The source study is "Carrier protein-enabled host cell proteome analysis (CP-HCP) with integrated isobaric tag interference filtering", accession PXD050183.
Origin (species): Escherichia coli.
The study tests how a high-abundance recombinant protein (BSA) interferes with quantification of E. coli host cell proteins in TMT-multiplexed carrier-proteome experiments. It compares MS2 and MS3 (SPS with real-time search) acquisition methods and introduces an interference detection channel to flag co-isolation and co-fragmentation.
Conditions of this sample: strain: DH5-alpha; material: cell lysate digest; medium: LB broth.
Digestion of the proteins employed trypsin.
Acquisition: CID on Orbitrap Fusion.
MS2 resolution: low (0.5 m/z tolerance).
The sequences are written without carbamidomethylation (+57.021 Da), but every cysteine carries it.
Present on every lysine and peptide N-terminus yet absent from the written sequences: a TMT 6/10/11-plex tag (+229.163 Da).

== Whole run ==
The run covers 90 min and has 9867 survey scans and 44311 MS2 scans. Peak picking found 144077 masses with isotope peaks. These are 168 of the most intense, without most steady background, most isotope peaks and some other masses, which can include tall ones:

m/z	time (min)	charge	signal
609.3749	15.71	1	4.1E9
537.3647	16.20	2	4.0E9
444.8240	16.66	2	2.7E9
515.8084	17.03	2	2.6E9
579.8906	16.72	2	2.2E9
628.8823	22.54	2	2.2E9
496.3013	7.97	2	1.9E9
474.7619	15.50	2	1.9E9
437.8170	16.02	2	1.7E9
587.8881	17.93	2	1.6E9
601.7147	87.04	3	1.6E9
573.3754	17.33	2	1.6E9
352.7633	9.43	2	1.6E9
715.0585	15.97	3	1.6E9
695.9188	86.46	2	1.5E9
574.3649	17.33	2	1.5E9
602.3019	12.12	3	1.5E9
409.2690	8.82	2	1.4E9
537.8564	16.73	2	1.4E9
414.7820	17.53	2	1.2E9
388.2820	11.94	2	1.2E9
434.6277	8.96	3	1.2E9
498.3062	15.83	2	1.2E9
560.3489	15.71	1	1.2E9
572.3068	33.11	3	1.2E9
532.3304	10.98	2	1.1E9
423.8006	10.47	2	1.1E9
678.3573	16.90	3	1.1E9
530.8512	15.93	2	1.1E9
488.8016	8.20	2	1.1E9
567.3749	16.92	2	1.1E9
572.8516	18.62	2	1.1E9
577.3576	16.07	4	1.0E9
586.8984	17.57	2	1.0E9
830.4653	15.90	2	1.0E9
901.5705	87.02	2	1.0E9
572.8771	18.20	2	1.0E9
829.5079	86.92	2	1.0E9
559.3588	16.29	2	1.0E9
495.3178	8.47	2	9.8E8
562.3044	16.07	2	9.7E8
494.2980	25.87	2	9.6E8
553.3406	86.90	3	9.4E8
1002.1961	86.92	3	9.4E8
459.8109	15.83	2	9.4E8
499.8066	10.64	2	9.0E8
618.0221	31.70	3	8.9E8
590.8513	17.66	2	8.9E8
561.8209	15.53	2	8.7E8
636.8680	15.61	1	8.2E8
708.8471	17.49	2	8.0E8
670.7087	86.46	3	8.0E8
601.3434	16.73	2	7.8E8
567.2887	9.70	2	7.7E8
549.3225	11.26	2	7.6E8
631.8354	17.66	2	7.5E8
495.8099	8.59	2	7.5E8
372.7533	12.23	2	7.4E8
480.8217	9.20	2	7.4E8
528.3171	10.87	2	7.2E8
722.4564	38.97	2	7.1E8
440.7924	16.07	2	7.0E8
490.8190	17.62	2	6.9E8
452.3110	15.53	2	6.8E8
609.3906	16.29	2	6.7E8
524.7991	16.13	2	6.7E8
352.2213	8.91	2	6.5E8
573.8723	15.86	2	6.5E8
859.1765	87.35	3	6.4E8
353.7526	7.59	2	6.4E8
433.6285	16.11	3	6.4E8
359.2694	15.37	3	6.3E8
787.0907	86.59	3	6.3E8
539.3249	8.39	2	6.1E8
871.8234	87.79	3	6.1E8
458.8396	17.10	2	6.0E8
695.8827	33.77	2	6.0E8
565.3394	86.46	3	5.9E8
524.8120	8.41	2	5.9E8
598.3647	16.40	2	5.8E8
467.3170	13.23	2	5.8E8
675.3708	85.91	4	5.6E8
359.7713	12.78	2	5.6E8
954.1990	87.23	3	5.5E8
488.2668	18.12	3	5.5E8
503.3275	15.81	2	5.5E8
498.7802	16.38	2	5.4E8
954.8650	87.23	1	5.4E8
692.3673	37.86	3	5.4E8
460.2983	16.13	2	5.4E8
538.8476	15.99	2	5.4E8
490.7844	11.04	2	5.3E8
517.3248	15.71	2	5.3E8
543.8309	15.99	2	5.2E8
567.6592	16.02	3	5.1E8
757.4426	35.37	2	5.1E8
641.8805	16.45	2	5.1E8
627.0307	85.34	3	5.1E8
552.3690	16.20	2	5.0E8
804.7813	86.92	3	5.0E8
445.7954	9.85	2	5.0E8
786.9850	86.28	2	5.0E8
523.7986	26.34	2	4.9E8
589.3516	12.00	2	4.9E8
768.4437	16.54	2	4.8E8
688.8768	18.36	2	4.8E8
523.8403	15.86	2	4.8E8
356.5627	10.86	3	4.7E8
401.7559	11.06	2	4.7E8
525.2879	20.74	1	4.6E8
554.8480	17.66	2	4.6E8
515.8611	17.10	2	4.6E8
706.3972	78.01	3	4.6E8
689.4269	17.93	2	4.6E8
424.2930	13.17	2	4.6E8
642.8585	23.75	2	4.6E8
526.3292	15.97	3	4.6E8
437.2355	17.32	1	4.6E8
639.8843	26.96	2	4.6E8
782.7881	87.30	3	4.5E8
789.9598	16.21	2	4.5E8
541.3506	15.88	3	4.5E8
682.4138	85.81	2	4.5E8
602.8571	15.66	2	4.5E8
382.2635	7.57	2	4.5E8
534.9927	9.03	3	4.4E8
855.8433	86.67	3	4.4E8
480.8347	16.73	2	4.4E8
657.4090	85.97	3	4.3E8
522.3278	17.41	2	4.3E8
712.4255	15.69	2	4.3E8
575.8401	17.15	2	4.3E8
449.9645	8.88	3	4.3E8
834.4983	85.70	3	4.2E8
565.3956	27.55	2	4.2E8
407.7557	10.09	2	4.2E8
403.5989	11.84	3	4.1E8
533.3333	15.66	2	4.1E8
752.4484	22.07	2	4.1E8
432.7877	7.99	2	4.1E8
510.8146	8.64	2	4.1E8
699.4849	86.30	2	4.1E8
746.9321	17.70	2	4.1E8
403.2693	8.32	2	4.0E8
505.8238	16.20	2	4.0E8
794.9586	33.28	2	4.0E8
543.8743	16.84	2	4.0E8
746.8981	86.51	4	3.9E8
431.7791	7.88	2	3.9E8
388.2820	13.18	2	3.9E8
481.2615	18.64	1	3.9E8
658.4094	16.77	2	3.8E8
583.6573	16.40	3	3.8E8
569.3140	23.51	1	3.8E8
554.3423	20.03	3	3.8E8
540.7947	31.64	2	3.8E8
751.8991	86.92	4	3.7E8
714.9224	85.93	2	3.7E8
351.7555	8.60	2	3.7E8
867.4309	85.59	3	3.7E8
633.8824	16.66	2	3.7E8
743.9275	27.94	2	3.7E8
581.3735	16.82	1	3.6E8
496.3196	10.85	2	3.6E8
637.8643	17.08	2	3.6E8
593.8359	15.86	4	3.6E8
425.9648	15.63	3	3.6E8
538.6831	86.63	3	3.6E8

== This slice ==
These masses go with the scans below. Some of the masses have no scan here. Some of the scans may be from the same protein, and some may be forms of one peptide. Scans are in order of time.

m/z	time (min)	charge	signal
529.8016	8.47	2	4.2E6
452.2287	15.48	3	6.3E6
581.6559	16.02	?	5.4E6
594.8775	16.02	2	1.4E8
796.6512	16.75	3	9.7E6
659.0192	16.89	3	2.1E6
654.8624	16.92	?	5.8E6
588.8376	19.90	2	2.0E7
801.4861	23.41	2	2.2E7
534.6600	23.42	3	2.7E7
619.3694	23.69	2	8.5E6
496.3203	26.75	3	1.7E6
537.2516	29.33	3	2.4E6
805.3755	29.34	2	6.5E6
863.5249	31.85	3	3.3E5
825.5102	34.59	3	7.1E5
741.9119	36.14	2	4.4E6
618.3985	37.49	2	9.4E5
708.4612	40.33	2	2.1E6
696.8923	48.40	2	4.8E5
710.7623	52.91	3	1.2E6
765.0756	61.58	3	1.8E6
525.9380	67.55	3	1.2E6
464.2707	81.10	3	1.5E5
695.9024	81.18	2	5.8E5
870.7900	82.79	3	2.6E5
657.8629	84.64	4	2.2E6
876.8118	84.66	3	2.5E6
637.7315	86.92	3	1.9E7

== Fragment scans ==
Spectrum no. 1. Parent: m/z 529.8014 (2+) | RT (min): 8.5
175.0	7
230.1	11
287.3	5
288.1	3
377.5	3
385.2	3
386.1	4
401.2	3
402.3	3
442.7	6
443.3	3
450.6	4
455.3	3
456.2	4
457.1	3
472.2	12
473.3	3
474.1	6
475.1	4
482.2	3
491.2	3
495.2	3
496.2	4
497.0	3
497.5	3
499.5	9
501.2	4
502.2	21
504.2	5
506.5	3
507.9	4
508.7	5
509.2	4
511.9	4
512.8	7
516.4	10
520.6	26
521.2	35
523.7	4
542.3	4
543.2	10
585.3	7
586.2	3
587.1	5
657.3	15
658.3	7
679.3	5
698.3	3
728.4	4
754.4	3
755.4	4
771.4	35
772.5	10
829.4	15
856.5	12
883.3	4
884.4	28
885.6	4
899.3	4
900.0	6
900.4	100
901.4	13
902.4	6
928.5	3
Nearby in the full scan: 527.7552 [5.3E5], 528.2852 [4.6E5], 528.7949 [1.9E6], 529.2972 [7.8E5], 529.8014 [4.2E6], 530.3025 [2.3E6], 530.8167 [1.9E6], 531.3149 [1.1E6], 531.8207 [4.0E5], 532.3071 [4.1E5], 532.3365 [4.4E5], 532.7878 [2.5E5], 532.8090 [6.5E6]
Peak assignments:
- 175.0: y1
- 516.4: y4
- 287.3: b1
- 401.2: b2
- 472.2: b3
- 543.2: b4
- 657.3: b5
- 771.4: b6
- 884.4: b7
- 385.2: y3-NH3
- 755.4: y7-NH3
- 455.3: b3-NH3
- 856.5: a7
- 521.2: precursor-H2O++
- 473.3: b3 iso1
- 885.6: b7 iso1
Call: GNAANNLR
Reliability: almost certain

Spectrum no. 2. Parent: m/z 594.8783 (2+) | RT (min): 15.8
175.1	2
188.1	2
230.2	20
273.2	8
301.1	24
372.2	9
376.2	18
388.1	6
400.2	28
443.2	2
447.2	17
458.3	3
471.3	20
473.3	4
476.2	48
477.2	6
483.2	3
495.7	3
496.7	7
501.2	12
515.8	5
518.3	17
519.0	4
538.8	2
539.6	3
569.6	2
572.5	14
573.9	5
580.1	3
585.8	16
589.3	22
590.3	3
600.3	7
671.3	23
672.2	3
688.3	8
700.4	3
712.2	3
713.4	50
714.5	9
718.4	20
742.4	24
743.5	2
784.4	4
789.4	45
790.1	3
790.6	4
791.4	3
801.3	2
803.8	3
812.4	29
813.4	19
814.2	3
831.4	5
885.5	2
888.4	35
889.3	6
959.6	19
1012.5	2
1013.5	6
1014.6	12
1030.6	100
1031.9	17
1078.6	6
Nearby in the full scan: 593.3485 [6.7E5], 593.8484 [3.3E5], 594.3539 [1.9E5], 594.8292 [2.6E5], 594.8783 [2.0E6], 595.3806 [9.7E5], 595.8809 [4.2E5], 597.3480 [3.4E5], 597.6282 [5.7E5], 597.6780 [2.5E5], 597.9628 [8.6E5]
Peak assignments:
- 376.2: y1
- 447.2: y2
- 518.3: y3
- 589.3: y4
- 718.4: y5
- 789.4: y6
- 888.4: y7
- 301.1: b1
- 400.2: b2
- 471.3: b3
- 600.3: b4
- 671.3: b5
- 742.4: b6
- 501.2: y3-NH3
- 700.4: y5-H2O
- 273.2: a1
- 372.2: a2
- 443.2: a3
- 585.8: precursor-H2O++
- 590.3: y4 iso1
- 672.2: b5 iso1
- 743.5: b6 iso1
- 889.3: y7 iso1
Call: AVAEAAAK
Reliability: almost certain

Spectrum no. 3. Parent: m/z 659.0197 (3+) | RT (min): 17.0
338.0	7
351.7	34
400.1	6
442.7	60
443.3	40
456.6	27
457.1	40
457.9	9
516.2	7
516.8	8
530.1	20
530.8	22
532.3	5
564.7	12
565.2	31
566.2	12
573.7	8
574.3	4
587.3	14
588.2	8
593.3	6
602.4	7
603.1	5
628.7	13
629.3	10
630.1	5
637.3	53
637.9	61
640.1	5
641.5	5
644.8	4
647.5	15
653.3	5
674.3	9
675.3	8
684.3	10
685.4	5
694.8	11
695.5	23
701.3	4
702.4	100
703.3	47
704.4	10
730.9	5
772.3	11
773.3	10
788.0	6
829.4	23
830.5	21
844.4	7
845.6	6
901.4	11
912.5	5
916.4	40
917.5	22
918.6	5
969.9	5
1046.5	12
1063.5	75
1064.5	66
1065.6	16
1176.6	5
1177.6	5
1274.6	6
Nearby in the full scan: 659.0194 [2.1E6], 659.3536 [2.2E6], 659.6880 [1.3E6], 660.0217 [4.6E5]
Peak assignments:
- 516.2: y4
- 587.3: y5
- 772.3: y7
- 829.4: y8
- 916.4: y9
- 1063.5: y10
- 532.3: y10++
- 1176.6: y11
- 637.3: y12++
- 565.2: b3
- 702.4: b4
- 351.7: b4++
- 912.5: b6
- 457.1: b6++
- 530.1: b7++
- 573.7: b8++
- 602.4: b9++
- 694.8: b11++
- 730.9: b12++
- 844.4: b14++
- 901.4: b15++
- 1046.5: y10-NH3
- 684.3: b4-H2O
- 564.7: b8-H2O++
- 593.3: b9-H2O++
- 674.3: a4
- 566.2: b3 iso1
- 685.4: b4-H2O iso1
- 703.3: b4 iso1
- 917.5: y9 iso1
Call: YATHPIFSGNAANNLR
Reliability: almost certain

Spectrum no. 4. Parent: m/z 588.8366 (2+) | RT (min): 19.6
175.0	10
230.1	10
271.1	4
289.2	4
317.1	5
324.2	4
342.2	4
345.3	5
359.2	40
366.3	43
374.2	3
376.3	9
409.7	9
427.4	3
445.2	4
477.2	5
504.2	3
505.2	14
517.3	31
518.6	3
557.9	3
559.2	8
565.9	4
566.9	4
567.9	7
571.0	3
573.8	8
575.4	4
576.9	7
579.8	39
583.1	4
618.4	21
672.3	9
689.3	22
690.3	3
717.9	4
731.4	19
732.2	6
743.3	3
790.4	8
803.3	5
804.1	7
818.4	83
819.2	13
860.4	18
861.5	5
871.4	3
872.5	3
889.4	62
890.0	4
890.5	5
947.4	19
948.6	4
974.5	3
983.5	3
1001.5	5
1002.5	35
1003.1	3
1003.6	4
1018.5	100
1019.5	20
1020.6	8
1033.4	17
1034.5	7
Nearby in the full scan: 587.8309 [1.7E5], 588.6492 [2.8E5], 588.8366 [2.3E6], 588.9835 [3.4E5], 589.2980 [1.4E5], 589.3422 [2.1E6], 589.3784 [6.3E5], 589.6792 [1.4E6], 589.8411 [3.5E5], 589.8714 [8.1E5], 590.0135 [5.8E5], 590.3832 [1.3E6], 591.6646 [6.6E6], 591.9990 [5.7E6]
Peak assignments:
- 175.0: y1
- 359.2: y3
- 559.2: y5
- 672.3: y6
- 803.3: y7
- 860.4: y8
- 317.1: b1
- 374.2: b2
- 505.2: b3
- 618.4: b4
- 689.3: b5
- 818.4: b6
- 889.4: b7
- 1002.5: b8
- 342.2: y3-NH3
- 871.4: b7-H2O
- 289.2: a1
- 477.2: a3
- 790.4: a6
- 974.5: a8
- 579.8: precursor-H2O++
- 690.3: b5 iso1
Call: SGMLAEAIR
Reliability: almost certain

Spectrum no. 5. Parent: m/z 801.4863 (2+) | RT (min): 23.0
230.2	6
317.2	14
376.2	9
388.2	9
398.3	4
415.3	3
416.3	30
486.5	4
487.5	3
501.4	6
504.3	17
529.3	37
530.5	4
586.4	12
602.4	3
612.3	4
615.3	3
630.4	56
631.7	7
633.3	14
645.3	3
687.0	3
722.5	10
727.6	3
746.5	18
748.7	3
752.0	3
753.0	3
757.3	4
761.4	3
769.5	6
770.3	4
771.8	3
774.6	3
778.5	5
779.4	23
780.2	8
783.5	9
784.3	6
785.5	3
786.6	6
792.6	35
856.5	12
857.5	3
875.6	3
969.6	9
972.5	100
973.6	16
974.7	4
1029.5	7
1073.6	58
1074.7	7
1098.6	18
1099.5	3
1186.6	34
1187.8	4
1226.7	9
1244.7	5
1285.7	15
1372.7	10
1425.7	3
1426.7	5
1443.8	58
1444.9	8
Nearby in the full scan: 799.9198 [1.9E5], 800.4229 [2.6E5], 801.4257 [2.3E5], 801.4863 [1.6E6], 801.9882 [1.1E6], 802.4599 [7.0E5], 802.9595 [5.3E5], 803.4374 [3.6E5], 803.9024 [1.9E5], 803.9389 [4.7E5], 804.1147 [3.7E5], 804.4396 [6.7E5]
Peak assignments:
- 376.2: y1
- 504.3: y2
- 633.3: y3
- 746.5: y4
- 875.6: y5
- 972.5: y6
- 1073.6: y7
- 1186.6: y8
- 1285.7: y9
- 317.2: b1
- 416.3: b2
- 529.3: b3
- 630.4: b4
- 856.5: b6
- 969.6: b7
- 1098.6: b8
- 1226.7: b9
- 615.3: y3-H2O
- 398.3: b2-H2O
- 612.3: b4-H2O
- 388.2: a2
- 501.4: a3
- 602.4: a4
- 792.6: precursor-H2O++
- 973.6: y6 iso1
- 1074.7: y7 iso1
- 1099.5: b8 iso1
- 1187.8: y8 iso1
Call: SVITPEIEQK
Reliability: almost certain

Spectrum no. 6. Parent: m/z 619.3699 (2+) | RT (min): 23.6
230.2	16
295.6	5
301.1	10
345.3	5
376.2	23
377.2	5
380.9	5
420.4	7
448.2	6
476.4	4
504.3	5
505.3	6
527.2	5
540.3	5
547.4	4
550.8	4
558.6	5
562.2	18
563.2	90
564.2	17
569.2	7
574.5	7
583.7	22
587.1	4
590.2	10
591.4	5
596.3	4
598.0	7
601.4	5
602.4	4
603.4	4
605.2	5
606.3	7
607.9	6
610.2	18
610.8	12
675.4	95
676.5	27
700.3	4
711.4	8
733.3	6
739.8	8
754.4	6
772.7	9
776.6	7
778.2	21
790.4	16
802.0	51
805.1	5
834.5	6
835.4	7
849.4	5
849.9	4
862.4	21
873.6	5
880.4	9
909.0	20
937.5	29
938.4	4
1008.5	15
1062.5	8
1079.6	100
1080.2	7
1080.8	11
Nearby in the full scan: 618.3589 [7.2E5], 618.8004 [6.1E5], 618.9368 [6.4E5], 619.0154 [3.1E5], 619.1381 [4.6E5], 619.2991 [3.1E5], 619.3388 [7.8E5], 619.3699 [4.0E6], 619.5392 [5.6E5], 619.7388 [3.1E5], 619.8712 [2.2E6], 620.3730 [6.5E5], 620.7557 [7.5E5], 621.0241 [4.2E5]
Peak assignments:
- 376.2: y1
- 505.3: y2
- 562.2: y3
- 675.4: y4
- 790.4: y5
- 937.5: y6
- 301.1: b1
- 448.2: b2
- 563.2: b3
- 733.3: b5
- 862.4: b6
- 610.2: precursor-H2O++
- 377.2: y1 iso1
- 564.2: b3 iso1
- 676.5: y4 iso1
- 938.4: y6 iso1
Call: AFDLGEK
Reliability: almost certain

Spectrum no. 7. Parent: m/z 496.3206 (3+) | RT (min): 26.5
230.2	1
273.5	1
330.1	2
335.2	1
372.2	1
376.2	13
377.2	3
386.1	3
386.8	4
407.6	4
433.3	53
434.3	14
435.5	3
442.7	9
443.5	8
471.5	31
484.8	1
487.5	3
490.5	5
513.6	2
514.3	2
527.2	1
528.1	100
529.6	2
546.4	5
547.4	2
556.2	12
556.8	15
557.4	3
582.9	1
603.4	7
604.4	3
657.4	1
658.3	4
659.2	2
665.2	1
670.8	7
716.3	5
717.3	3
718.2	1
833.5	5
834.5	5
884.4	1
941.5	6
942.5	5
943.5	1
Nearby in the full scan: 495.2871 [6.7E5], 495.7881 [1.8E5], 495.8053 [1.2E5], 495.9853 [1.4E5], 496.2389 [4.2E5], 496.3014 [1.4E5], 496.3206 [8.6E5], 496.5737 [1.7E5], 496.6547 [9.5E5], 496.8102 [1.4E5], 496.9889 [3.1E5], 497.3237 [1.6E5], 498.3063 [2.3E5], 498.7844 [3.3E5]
Peak assignments:
- 376.2: y1
- 433.3: y2
- 546.4: y3
- 603.4: y4
- 442.7: b8++
- 941.5: b9
- 471.5: b9++
- 528.1: b10++
- 556.8: b11++
- 377.2: y1 iso1
- 434.3: y2 iso1
- 547.4: y3 iso1
- 604.4: y4 iso1
Call: AIITGAGAGIGK
Reliability: more likely than not

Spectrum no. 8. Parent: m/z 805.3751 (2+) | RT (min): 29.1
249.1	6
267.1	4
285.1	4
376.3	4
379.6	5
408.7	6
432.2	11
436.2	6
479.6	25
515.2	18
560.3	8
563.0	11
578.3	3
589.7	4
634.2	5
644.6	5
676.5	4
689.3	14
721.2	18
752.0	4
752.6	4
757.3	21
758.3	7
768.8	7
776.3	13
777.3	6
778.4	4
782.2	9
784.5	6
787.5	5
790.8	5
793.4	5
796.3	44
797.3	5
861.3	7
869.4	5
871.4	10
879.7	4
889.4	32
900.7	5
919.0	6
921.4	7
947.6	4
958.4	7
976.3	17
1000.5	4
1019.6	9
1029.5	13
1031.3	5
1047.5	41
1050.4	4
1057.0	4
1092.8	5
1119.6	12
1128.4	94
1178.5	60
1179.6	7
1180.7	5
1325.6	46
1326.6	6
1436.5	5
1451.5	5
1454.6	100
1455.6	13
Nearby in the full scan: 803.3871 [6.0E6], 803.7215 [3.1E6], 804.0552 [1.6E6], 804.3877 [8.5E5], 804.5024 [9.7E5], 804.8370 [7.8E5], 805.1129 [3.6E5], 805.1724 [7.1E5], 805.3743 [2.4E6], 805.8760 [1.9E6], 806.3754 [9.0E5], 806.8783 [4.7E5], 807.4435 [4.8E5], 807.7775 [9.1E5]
Peak assignments:
- 285.1: y2
- 432.2: y3
- 563.0: y4
- 634.2: y5
- 721.2: y6
- 921.4: y8
- 1050.4: y9
- 560.3: b3
- 689.3: b4
- 776.3: b5
- 889.4: b6
- 976.3: b7
- 1047.5: b8
- 1178.5: b9
- 1325.6: b10
- 1454.6: b11
- 267.1: y2-H2O
- 408.7: y7-H2O++
- 871.4: b6-H2O
- 958.4: b7-H2O
- 1029.5: b8-H2O
- 1436.5: b11-H2O
- 1019.6: a8
- 796.3: precursor-H2O++
- 777.3: b5 iso1
- 1326.6: b10 iso1
- 1455.6: b11 iso1
Call: SNEESISAMFEH
Reliability: almost certain

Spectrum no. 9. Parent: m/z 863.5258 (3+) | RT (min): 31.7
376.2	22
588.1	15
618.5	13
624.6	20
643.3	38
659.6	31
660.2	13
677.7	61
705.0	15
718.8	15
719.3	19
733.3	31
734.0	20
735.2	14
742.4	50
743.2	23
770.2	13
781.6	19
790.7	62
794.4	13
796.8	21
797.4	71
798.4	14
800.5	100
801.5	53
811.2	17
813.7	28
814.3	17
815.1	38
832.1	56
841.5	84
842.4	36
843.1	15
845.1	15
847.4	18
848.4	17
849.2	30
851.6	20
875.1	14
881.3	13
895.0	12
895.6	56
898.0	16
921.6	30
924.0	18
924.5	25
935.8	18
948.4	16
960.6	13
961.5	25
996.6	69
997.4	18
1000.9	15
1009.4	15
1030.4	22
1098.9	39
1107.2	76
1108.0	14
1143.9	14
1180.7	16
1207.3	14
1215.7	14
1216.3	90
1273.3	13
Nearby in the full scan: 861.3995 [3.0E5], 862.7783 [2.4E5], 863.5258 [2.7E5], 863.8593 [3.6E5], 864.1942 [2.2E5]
Peak assignments:
- 376.2: y1
- 800.5: y6
- 996.6: y8
- 677.7: y9++
- 790.7: y11++
- 924.0: y14++
- 1030.4: y16++
- 643.3: b4
- 742.4: b5
- 841.5: b6
- 618.5: b10++
- 797.4: b11++
- 895.0: b13++
- 1107.2: b18++
- 921.6: b7-NH3
- 743.2: b5 iso1
- 801.5: y6 iso1
- 842.4: b6 iso1
- 997.4: y8 iso1
Call: NGELVVPAPEKPVPQGAAK
Reliability: almost certain

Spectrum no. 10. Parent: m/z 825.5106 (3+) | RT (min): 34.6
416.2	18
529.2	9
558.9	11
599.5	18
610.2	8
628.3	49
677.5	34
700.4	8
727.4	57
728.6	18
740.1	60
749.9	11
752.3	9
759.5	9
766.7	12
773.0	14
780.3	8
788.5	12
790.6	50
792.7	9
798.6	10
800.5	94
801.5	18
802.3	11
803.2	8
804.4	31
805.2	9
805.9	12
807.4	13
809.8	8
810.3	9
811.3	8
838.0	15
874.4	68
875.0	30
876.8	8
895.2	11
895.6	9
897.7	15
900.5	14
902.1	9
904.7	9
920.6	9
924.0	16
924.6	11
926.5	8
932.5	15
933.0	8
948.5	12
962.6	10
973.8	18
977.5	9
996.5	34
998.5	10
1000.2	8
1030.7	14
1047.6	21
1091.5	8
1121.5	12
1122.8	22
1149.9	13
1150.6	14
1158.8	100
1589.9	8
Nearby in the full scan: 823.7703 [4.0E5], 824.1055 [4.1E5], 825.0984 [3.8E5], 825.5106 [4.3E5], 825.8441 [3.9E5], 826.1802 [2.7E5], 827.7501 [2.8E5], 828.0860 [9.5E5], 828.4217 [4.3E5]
Relative to scan 9, this peptide measures about 114.05 Da lighter. Recurring here: that scan's y6, y8, y9++, y11++ and y14++. Shifted by that mass, divided by the ion's charge: that scan's b4 to 529.2 (b3 here), b5 to 628.3 (b4 here), b6 to 727.4 (b5 here), b11++ to 740.1 (b10++ here), b13++ to 838.0 (b12++ here).
Peak assignments:
- 800.5: y6
- 996.5: y8
- 677.5: y9++
- 790.6: y11++
- 874.4: y13++
- 924.0: y14++
- 973.8: y15++
- 416.2: b2
- 529.2: b3
- 628.3: b4
- 727.4: b5
- 895.6: b7
- 1121.5: b9
- 740.1: b10++
- 788.5: b11++
- 838.0: b12++
- 728.6: b5 iso1
- 801.5: y6 iso1
Call: GELVVPAPEKPVPQGAAK
Reliability: almost certain

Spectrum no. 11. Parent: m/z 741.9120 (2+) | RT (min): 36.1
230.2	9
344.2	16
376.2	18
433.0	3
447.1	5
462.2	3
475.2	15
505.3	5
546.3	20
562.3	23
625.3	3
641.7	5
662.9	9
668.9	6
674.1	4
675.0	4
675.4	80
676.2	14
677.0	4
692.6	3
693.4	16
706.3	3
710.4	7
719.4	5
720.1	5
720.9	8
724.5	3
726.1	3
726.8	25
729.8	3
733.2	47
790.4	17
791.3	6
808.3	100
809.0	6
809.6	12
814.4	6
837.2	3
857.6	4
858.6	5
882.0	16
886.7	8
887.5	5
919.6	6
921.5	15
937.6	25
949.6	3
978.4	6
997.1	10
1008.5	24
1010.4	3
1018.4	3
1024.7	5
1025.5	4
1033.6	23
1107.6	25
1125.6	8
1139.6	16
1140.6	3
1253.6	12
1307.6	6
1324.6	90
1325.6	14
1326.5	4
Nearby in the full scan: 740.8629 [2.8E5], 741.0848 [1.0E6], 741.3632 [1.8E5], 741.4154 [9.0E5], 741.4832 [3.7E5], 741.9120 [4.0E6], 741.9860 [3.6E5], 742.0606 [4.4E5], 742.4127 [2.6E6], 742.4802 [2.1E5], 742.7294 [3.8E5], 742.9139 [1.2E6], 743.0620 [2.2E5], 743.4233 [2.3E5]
Against scan 6, this peptide measures about 245.08 Da heavier. Shared peaks include scan 6's y1, y2, y3, y4, y5 and y6. Shifted by that mass: scan 6's b1 to 546.3 (b3 here), b2 to 693.4 (b4 here), b3 to 808.3 (b5 here), b5 to 978.4 (b7 here), b6 to 1107.6 (b8 here).
Peak assignments:
- 376.2: y1
- 505.3: y2
- 562.3: y3
- 675.4: y4
- 790.4: y5
- 937.6: y6
- 1008.5: y7
- 1139.6: y8
- 344.2: b1
- 475.2: b2
- 546.3: b3
- 693.4: b4
- 808.3: b5
- 921.5: b6
- 978.4: b7
- 1107.6: b8
- 919.6: y6-H2O
- 733.2: precursor-H2O++
- 1140.6: y8 iso1
Call: NMAFDLGEK
Reliability: almost certain

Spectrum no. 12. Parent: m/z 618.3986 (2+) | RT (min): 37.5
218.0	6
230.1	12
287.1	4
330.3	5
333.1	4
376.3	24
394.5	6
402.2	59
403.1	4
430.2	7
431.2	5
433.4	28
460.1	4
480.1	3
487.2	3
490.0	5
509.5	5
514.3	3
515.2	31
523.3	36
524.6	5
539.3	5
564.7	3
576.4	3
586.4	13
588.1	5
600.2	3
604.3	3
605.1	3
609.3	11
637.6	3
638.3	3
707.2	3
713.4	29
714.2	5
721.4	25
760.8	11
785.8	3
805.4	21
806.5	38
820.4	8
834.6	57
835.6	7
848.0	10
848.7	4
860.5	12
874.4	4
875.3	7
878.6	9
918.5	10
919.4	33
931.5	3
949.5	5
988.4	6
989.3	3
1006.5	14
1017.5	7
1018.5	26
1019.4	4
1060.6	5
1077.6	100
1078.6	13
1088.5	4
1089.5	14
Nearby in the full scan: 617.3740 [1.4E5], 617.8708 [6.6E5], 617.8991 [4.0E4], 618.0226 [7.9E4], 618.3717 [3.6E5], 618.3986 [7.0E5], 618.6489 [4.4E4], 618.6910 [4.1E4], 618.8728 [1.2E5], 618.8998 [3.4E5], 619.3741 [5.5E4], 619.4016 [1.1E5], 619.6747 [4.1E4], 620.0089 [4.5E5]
Peak assignments:
- 376.3: y1
- 523.3: y2
- 721.4: y4
- 834.6: y5
- 949.5: y6
- 287.1: b1
- 402.2: b2
- 515.2: b3
- 713.4: b5
- 860.5: b6
- 604.3: y3-H2O
- 931.5: y6-H2O
- 487.2: a3
- 586.4: a4
- 609.3: precursor-H2O++
- 403.1: b2 iso1
- 714.2: b5 iso1
- 835.6: y5 iso1
Call: GDIVVFK
Reliability: highly likely

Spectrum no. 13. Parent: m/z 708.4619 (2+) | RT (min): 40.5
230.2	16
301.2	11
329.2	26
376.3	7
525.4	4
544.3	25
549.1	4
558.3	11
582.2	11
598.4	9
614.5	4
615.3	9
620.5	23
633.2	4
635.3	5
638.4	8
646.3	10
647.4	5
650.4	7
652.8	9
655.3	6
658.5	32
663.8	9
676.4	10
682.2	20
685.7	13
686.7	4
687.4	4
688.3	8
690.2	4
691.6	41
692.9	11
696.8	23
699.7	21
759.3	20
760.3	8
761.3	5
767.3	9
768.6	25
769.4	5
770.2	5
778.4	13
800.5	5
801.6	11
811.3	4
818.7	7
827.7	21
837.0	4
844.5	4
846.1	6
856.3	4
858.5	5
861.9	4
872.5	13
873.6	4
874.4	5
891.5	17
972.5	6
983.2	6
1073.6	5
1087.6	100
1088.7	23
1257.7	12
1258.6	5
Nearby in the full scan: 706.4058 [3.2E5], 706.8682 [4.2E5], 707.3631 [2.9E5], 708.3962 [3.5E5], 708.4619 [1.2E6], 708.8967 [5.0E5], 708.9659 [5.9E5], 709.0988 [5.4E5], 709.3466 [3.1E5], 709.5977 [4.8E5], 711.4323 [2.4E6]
Peak assignments:
- 376.3: y1
- 544.3: y3
- 615.3: y4
- 778.4: y5
- 891.5: y6
- 1087.6: y8
- 329.2: b1
- 525.4: b3
- 638.4: b4
- 801.6: b5
- 872.5: b6
- 598.4: y4-NH3
- 874.4: y6-NH3
- 301.2: a1
- 844.5: a6
- 699.7: precursor-H2O++
- 873.6: b6 iso1
- 1088.7: y8 iso1
Call: VPVIYAPAK
Reliability: highly likely

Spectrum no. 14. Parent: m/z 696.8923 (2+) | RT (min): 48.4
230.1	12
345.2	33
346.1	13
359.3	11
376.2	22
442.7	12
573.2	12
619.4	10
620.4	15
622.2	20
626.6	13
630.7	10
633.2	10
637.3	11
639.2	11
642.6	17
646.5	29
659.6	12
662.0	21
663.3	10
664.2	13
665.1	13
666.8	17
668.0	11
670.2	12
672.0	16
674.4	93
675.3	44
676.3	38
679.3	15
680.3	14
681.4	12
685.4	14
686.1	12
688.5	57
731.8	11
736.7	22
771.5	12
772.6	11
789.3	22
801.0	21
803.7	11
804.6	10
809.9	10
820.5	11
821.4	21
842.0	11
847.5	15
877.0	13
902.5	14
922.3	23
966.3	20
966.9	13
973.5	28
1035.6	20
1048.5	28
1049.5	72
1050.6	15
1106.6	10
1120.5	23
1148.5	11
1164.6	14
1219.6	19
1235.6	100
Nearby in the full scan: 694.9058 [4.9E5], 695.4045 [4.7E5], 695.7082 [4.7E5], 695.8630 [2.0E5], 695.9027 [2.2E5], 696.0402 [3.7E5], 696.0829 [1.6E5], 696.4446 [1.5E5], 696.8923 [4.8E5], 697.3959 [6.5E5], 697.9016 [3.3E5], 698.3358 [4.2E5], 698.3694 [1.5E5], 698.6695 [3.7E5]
Peak assignments: no ion series assigned
Call: no reliable match

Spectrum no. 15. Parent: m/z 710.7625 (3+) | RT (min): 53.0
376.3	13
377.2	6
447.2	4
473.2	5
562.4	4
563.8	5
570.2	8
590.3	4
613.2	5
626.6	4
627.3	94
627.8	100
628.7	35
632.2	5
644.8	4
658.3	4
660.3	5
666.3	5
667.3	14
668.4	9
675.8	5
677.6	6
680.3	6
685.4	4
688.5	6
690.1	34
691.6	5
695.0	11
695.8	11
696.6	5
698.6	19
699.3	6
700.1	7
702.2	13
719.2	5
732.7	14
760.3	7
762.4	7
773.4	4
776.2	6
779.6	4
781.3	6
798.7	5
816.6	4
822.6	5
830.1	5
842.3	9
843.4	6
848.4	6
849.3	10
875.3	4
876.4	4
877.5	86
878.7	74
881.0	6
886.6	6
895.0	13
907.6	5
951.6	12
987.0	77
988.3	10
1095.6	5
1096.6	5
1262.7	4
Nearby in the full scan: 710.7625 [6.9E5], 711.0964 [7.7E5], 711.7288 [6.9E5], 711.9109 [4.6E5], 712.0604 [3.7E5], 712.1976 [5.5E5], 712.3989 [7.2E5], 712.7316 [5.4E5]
Peak assignments:
- 376.3: y1
- 667.3: y3
- 877.5: y5
- 842.3: y10++
- 627.8: b7++
- 732.7: b9++
- 762.4: y4-H2O
Call: FAYGIKDPIYQK
Reliability: almost certain

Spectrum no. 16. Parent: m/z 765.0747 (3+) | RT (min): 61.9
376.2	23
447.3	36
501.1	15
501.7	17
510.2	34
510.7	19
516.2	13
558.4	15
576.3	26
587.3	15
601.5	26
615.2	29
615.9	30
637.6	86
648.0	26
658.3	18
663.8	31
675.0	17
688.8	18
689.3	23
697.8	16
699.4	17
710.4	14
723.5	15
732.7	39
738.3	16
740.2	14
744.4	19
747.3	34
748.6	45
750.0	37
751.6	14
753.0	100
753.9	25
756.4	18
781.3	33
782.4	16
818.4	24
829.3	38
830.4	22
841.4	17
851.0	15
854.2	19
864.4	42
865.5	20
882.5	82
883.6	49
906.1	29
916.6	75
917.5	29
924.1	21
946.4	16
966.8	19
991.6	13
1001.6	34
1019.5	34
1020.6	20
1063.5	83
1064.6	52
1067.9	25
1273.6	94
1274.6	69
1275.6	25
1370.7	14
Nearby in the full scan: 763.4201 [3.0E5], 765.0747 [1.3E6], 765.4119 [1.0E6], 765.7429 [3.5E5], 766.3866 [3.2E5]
Peak assignments:
- 516.2: y4
- 587.3: y5
- 658.3: y6
- 637.6: y12++
- 710.4: b4
- 781.3: b5
- 882.5: b6
- 1019.5: b7
- 510.2: b7++
- 615.2: b9++
- 689.3: b10++
- 732.7: b11++
- 818.4: b13++
- 854.2: b14++
- 946.4: b16++
- 864.4: b6-H2O
- 1001.6: b7-H2O
- 723.5: b11-H2O++
- 991.6: a7
- 782.4: b5 iso1
- 865.5: b6-H2O iso1
- 883.6: b6 iso1
- 1020.6: b7 iso1
Call: VFAYATHPIFSGN(deam)AANNLR
Reliability: about even
Other possibilities: VFAYATHPIFSGNAANNLR selected as M+1 (less likely)
The 1 Da shift has two readings: isotope or deamidation.

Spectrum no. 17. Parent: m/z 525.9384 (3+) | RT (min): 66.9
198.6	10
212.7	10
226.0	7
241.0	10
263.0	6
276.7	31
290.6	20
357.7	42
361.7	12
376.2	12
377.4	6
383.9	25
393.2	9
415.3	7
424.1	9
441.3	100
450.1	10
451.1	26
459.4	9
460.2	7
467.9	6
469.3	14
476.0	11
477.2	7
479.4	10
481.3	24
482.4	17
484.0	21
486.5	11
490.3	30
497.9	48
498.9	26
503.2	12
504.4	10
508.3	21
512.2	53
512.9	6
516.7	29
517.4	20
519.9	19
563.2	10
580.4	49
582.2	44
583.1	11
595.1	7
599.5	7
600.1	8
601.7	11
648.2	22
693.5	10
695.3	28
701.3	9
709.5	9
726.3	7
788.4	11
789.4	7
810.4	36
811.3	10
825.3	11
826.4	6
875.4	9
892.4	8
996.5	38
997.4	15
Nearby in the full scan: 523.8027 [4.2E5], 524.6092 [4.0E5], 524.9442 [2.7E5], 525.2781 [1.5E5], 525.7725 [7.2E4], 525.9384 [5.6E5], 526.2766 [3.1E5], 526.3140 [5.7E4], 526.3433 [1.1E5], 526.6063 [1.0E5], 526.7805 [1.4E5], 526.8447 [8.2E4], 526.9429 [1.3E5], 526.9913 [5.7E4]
Peak assignments:
- 451.1: y3
- 226.0: y3++
- 582.2: y4
- 695.3: y5
- 810.4: y6
- 996.5: y7
- 424.1: b2
- 212.7: b2++
- 481.3: b3
- 241.0: b3++
- 580.4: b4
- 290.6: b4++
- 383.9: b5++
- 441.3: b6++
- 497.9: b7++
- 563.2: b8++
- 701.3: b10++
- 583.1: y4 iso1
- 811.3: y6 iso1
- 997.4: y7 iso1
Call: GHGVWDLMFER
Reliability: almost certain

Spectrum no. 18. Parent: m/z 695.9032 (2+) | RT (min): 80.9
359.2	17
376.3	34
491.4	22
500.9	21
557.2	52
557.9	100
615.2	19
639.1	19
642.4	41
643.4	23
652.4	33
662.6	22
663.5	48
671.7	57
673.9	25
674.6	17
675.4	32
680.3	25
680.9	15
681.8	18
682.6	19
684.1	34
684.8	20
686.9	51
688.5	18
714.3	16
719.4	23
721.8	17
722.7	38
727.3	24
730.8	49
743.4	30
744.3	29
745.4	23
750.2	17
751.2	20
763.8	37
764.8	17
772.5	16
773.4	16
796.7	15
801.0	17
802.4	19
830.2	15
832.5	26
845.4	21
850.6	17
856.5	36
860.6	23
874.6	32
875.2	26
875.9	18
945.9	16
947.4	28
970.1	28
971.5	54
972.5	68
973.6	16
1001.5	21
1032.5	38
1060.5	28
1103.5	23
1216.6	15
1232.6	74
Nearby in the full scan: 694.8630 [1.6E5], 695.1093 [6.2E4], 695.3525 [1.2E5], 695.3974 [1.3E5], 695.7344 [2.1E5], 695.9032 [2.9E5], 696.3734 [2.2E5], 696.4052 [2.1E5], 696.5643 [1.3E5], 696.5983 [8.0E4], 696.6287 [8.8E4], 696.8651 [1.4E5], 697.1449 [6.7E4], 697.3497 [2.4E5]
Relative to scan 4, this peptide measures about 214.13 Da heavier. The peaks in common include that scan's y3 and y8. Moved by the same mass: scan 4's b3 to 719.4 (b5 here), b4 to 832.5 (b6 here), b6 to 1032.5 (b8 here), b7 to 1103.5 (b9 here), b8 to 1216.6 (b10 here).
Peak assignments:
- 359.2: y3
- 860.6: y8
- 947.4: y9
- 1060.5: y10
- 719.4: b5
- 832.5: b6
- 1032.5: b8
- 1103.5: b9
- 1216.6: b10
- 686.9: precursor-H2O++
Call: TLSGMLAEAIR
Reliability: highly likely

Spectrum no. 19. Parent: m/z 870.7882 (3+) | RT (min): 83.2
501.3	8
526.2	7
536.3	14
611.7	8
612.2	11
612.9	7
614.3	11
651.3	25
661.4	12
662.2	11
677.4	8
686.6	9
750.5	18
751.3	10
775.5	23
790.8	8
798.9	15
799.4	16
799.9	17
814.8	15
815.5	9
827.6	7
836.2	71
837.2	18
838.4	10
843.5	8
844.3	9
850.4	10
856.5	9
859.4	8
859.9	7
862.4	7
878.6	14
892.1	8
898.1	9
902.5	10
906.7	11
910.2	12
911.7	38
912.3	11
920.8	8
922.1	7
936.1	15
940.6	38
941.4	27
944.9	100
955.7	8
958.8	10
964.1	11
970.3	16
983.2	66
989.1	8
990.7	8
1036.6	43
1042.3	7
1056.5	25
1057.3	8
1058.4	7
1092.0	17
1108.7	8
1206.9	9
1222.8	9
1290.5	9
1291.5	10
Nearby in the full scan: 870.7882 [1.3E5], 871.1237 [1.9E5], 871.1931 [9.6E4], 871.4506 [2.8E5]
Peak assignments:
- 501.3: y5
- 614.3: y6
- 843.5: y9
- 836.2: y18++
- 944.9: y20++
- 940.6: b7
- 1222.8: b11
- 661.4: b12++
- 775.5: b6-H2O
- 941.4: b7 iso1
Call: HAGQVAFPGGAVDDTDASAIAAALR
Reliability: highly likely

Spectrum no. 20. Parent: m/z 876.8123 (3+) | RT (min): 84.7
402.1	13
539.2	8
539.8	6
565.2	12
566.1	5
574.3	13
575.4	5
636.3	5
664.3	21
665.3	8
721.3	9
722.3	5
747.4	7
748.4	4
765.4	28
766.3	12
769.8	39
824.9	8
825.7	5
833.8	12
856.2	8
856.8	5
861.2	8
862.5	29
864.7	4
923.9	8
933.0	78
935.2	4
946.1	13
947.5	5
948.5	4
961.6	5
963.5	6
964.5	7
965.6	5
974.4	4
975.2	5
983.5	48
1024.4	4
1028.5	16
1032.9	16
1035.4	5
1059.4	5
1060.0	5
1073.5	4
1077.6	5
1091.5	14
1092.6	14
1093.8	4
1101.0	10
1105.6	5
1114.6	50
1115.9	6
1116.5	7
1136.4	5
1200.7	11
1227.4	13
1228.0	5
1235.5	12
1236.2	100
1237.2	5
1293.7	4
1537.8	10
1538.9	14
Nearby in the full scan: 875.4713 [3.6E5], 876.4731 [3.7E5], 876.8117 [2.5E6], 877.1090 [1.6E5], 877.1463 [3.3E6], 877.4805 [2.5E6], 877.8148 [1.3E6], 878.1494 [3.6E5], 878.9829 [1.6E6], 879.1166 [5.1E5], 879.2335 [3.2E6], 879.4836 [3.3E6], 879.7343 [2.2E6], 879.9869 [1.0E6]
Peak assignments:
- 574.3: y3
- 964.5: y6
- 1077.6: y7
- 1293.7: y9
- 721.3: y10++
- 1537.8: y11
- 769.8: y11++
- 833.8: y12++
- 933.0: y14++
- 983.5: y15++
- 1032.9: y16++
- 402.1: b2
- 565.2: b3
- 664.3: b4
- 765.4: b5
- 862.5: b6
- 963.5: b7
- 1091.5: b8
- 1028.5: b16++
- 947.5: y6-NH3
- 747.4: b5-H2O
- 1073.5: b8-H2O
- 636.3: a4
- 566.1: b3 iso1
- 575.4: y3 iso1
- 665.3: b4 iso1
- 748.4: b5-H2O iso1
- 766.3: b5 iso1
- 965.6: y6 iso1
Call: GDYVTPTQPFSELSFRPTK
Reliability: almost certain

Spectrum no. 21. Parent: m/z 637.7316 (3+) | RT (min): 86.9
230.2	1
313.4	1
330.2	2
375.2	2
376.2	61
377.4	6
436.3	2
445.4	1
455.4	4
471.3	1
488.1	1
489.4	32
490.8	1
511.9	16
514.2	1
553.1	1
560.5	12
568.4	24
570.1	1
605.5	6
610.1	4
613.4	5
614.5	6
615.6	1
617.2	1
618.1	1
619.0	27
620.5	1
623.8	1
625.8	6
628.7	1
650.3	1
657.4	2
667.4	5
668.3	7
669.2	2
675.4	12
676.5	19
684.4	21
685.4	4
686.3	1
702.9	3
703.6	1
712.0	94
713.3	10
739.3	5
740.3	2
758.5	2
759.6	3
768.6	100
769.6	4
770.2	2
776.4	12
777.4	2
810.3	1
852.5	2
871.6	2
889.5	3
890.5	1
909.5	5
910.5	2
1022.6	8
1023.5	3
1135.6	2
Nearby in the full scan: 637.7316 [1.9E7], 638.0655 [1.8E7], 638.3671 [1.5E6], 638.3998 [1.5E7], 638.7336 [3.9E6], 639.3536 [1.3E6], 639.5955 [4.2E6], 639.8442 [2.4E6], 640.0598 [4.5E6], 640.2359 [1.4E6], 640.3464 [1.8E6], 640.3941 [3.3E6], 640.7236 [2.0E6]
Peak assignments:
- 376.2: y1
- 489.4: y2
- 560.5: y3
- 675.4: y4
- 776.4: y5
- 889.5: y6
- 614.5: y10++
- 613.4: b4
- 684.4: b5
- 909.5: b8
- 455.4: b8++
- 1022.6: b9
- 511.9: b9++
- 568.4: b10++
- 619.0: b11++
- 676.5: b12++
- 712.0: b13++
- 768.6: b14++
- 657.4: y4-H2O
- 758.5: y5-H2O
- 605.5: y10-H2O++
- 702.9: b13-H2O++
- 377.4: y1 iso1
- 685.4: b5 iso1
- 777.4: y5 iso1
- 890.5: y6 iso1
- 910.5: b8 iso1
- 1023.5: b9 iso1
Call: VNGIAPGAILTDALK
Reliability: almost certain

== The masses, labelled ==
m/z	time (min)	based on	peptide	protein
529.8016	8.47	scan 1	GNAANNLR	prs
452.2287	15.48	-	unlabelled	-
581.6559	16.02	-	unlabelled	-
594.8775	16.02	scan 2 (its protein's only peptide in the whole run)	AVAEAAAK	ycdX (rests on one peptide)
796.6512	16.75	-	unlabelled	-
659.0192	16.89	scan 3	YATHPIFSGNAANNLR	prs
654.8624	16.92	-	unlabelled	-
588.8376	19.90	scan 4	SGMLAEAIR	prs
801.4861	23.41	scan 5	SVITPEIEQK	hdhA
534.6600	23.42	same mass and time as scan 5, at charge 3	SVITPEIEQK	hdhA
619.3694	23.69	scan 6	AFDLGEK	hdhA
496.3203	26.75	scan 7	AIITGAGAGIGK (uncertain)	hdhA, if the peptide is right
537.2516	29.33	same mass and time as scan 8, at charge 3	SNEESISAMFEH	prs
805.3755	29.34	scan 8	SNEESISAMFEH	prs
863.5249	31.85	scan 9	NGELVVPAPEKPVPQGAAK	gcd
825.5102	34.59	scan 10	GELVVPAPEKPVPQGAAK	gcd
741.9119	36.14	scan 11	NMAFDLGEK	hdhA
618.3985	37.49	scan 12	GDIVVFK	lepB
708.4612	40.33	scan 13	VPVIYAPAK	gcd
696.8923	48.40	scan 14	unlabelled	-
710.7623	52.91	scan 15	FAYGIKDPIYQK	lepB
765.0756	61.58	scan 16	VFAYATHPIFSGN(deam)AANNLR (only a guess)	prs, if the peptide is right
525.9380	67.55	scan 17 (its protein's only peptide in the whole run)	GHGVWDLMFER	trmB (rests on one peptide)
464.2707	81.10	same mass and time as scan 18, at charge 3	TLSGMLAEAIR	prs
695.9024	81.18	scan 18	TLSGMLAEAIR	prs
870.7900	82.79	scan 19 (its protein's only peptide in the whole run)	HAGQVAFPGGAVDDTDASAIAAALR	nudL (rests on one peptide)
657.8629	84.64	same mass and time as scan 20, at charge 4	GDYVTPTQPFSELSFRPTK	gcd
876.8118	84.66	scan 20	GDYVTPTQPFSELSFRPTK	gcd
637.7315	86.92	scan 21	VNGIAPGAILTDALK	hdhA

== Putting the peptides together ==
- Scans 1, 3, 4, 8 and 18: 5 peptides of Ribose-phosphate pyrophosphokinase (prs, P0A719). These scans cover residues 247-262, 291-301 and 304-315 of its 315 residues. Scan 16 may belong here too.
- Scans 5, 6, 11 and 21: 4 peptides of 7alpha-hydroxysteroid dehydrogenase (hdhA, P0AET9). These scans cover residues 172-180 and 184-208 of its 255 residues. Scan 7 may belong here too.
- Scans 9, 10, 13 and 20: 4 peptides of Quinoprotein glucose dehydrogenase (gcd, P15877). These scans cover residues 485-493 and 504-541 of its 796 residues.
- Scans 12 and 15: 2 peptides of Signal peptidase I (lepB, P00803). These scans cover residues 107-118 and 129-135 of its 324 residues.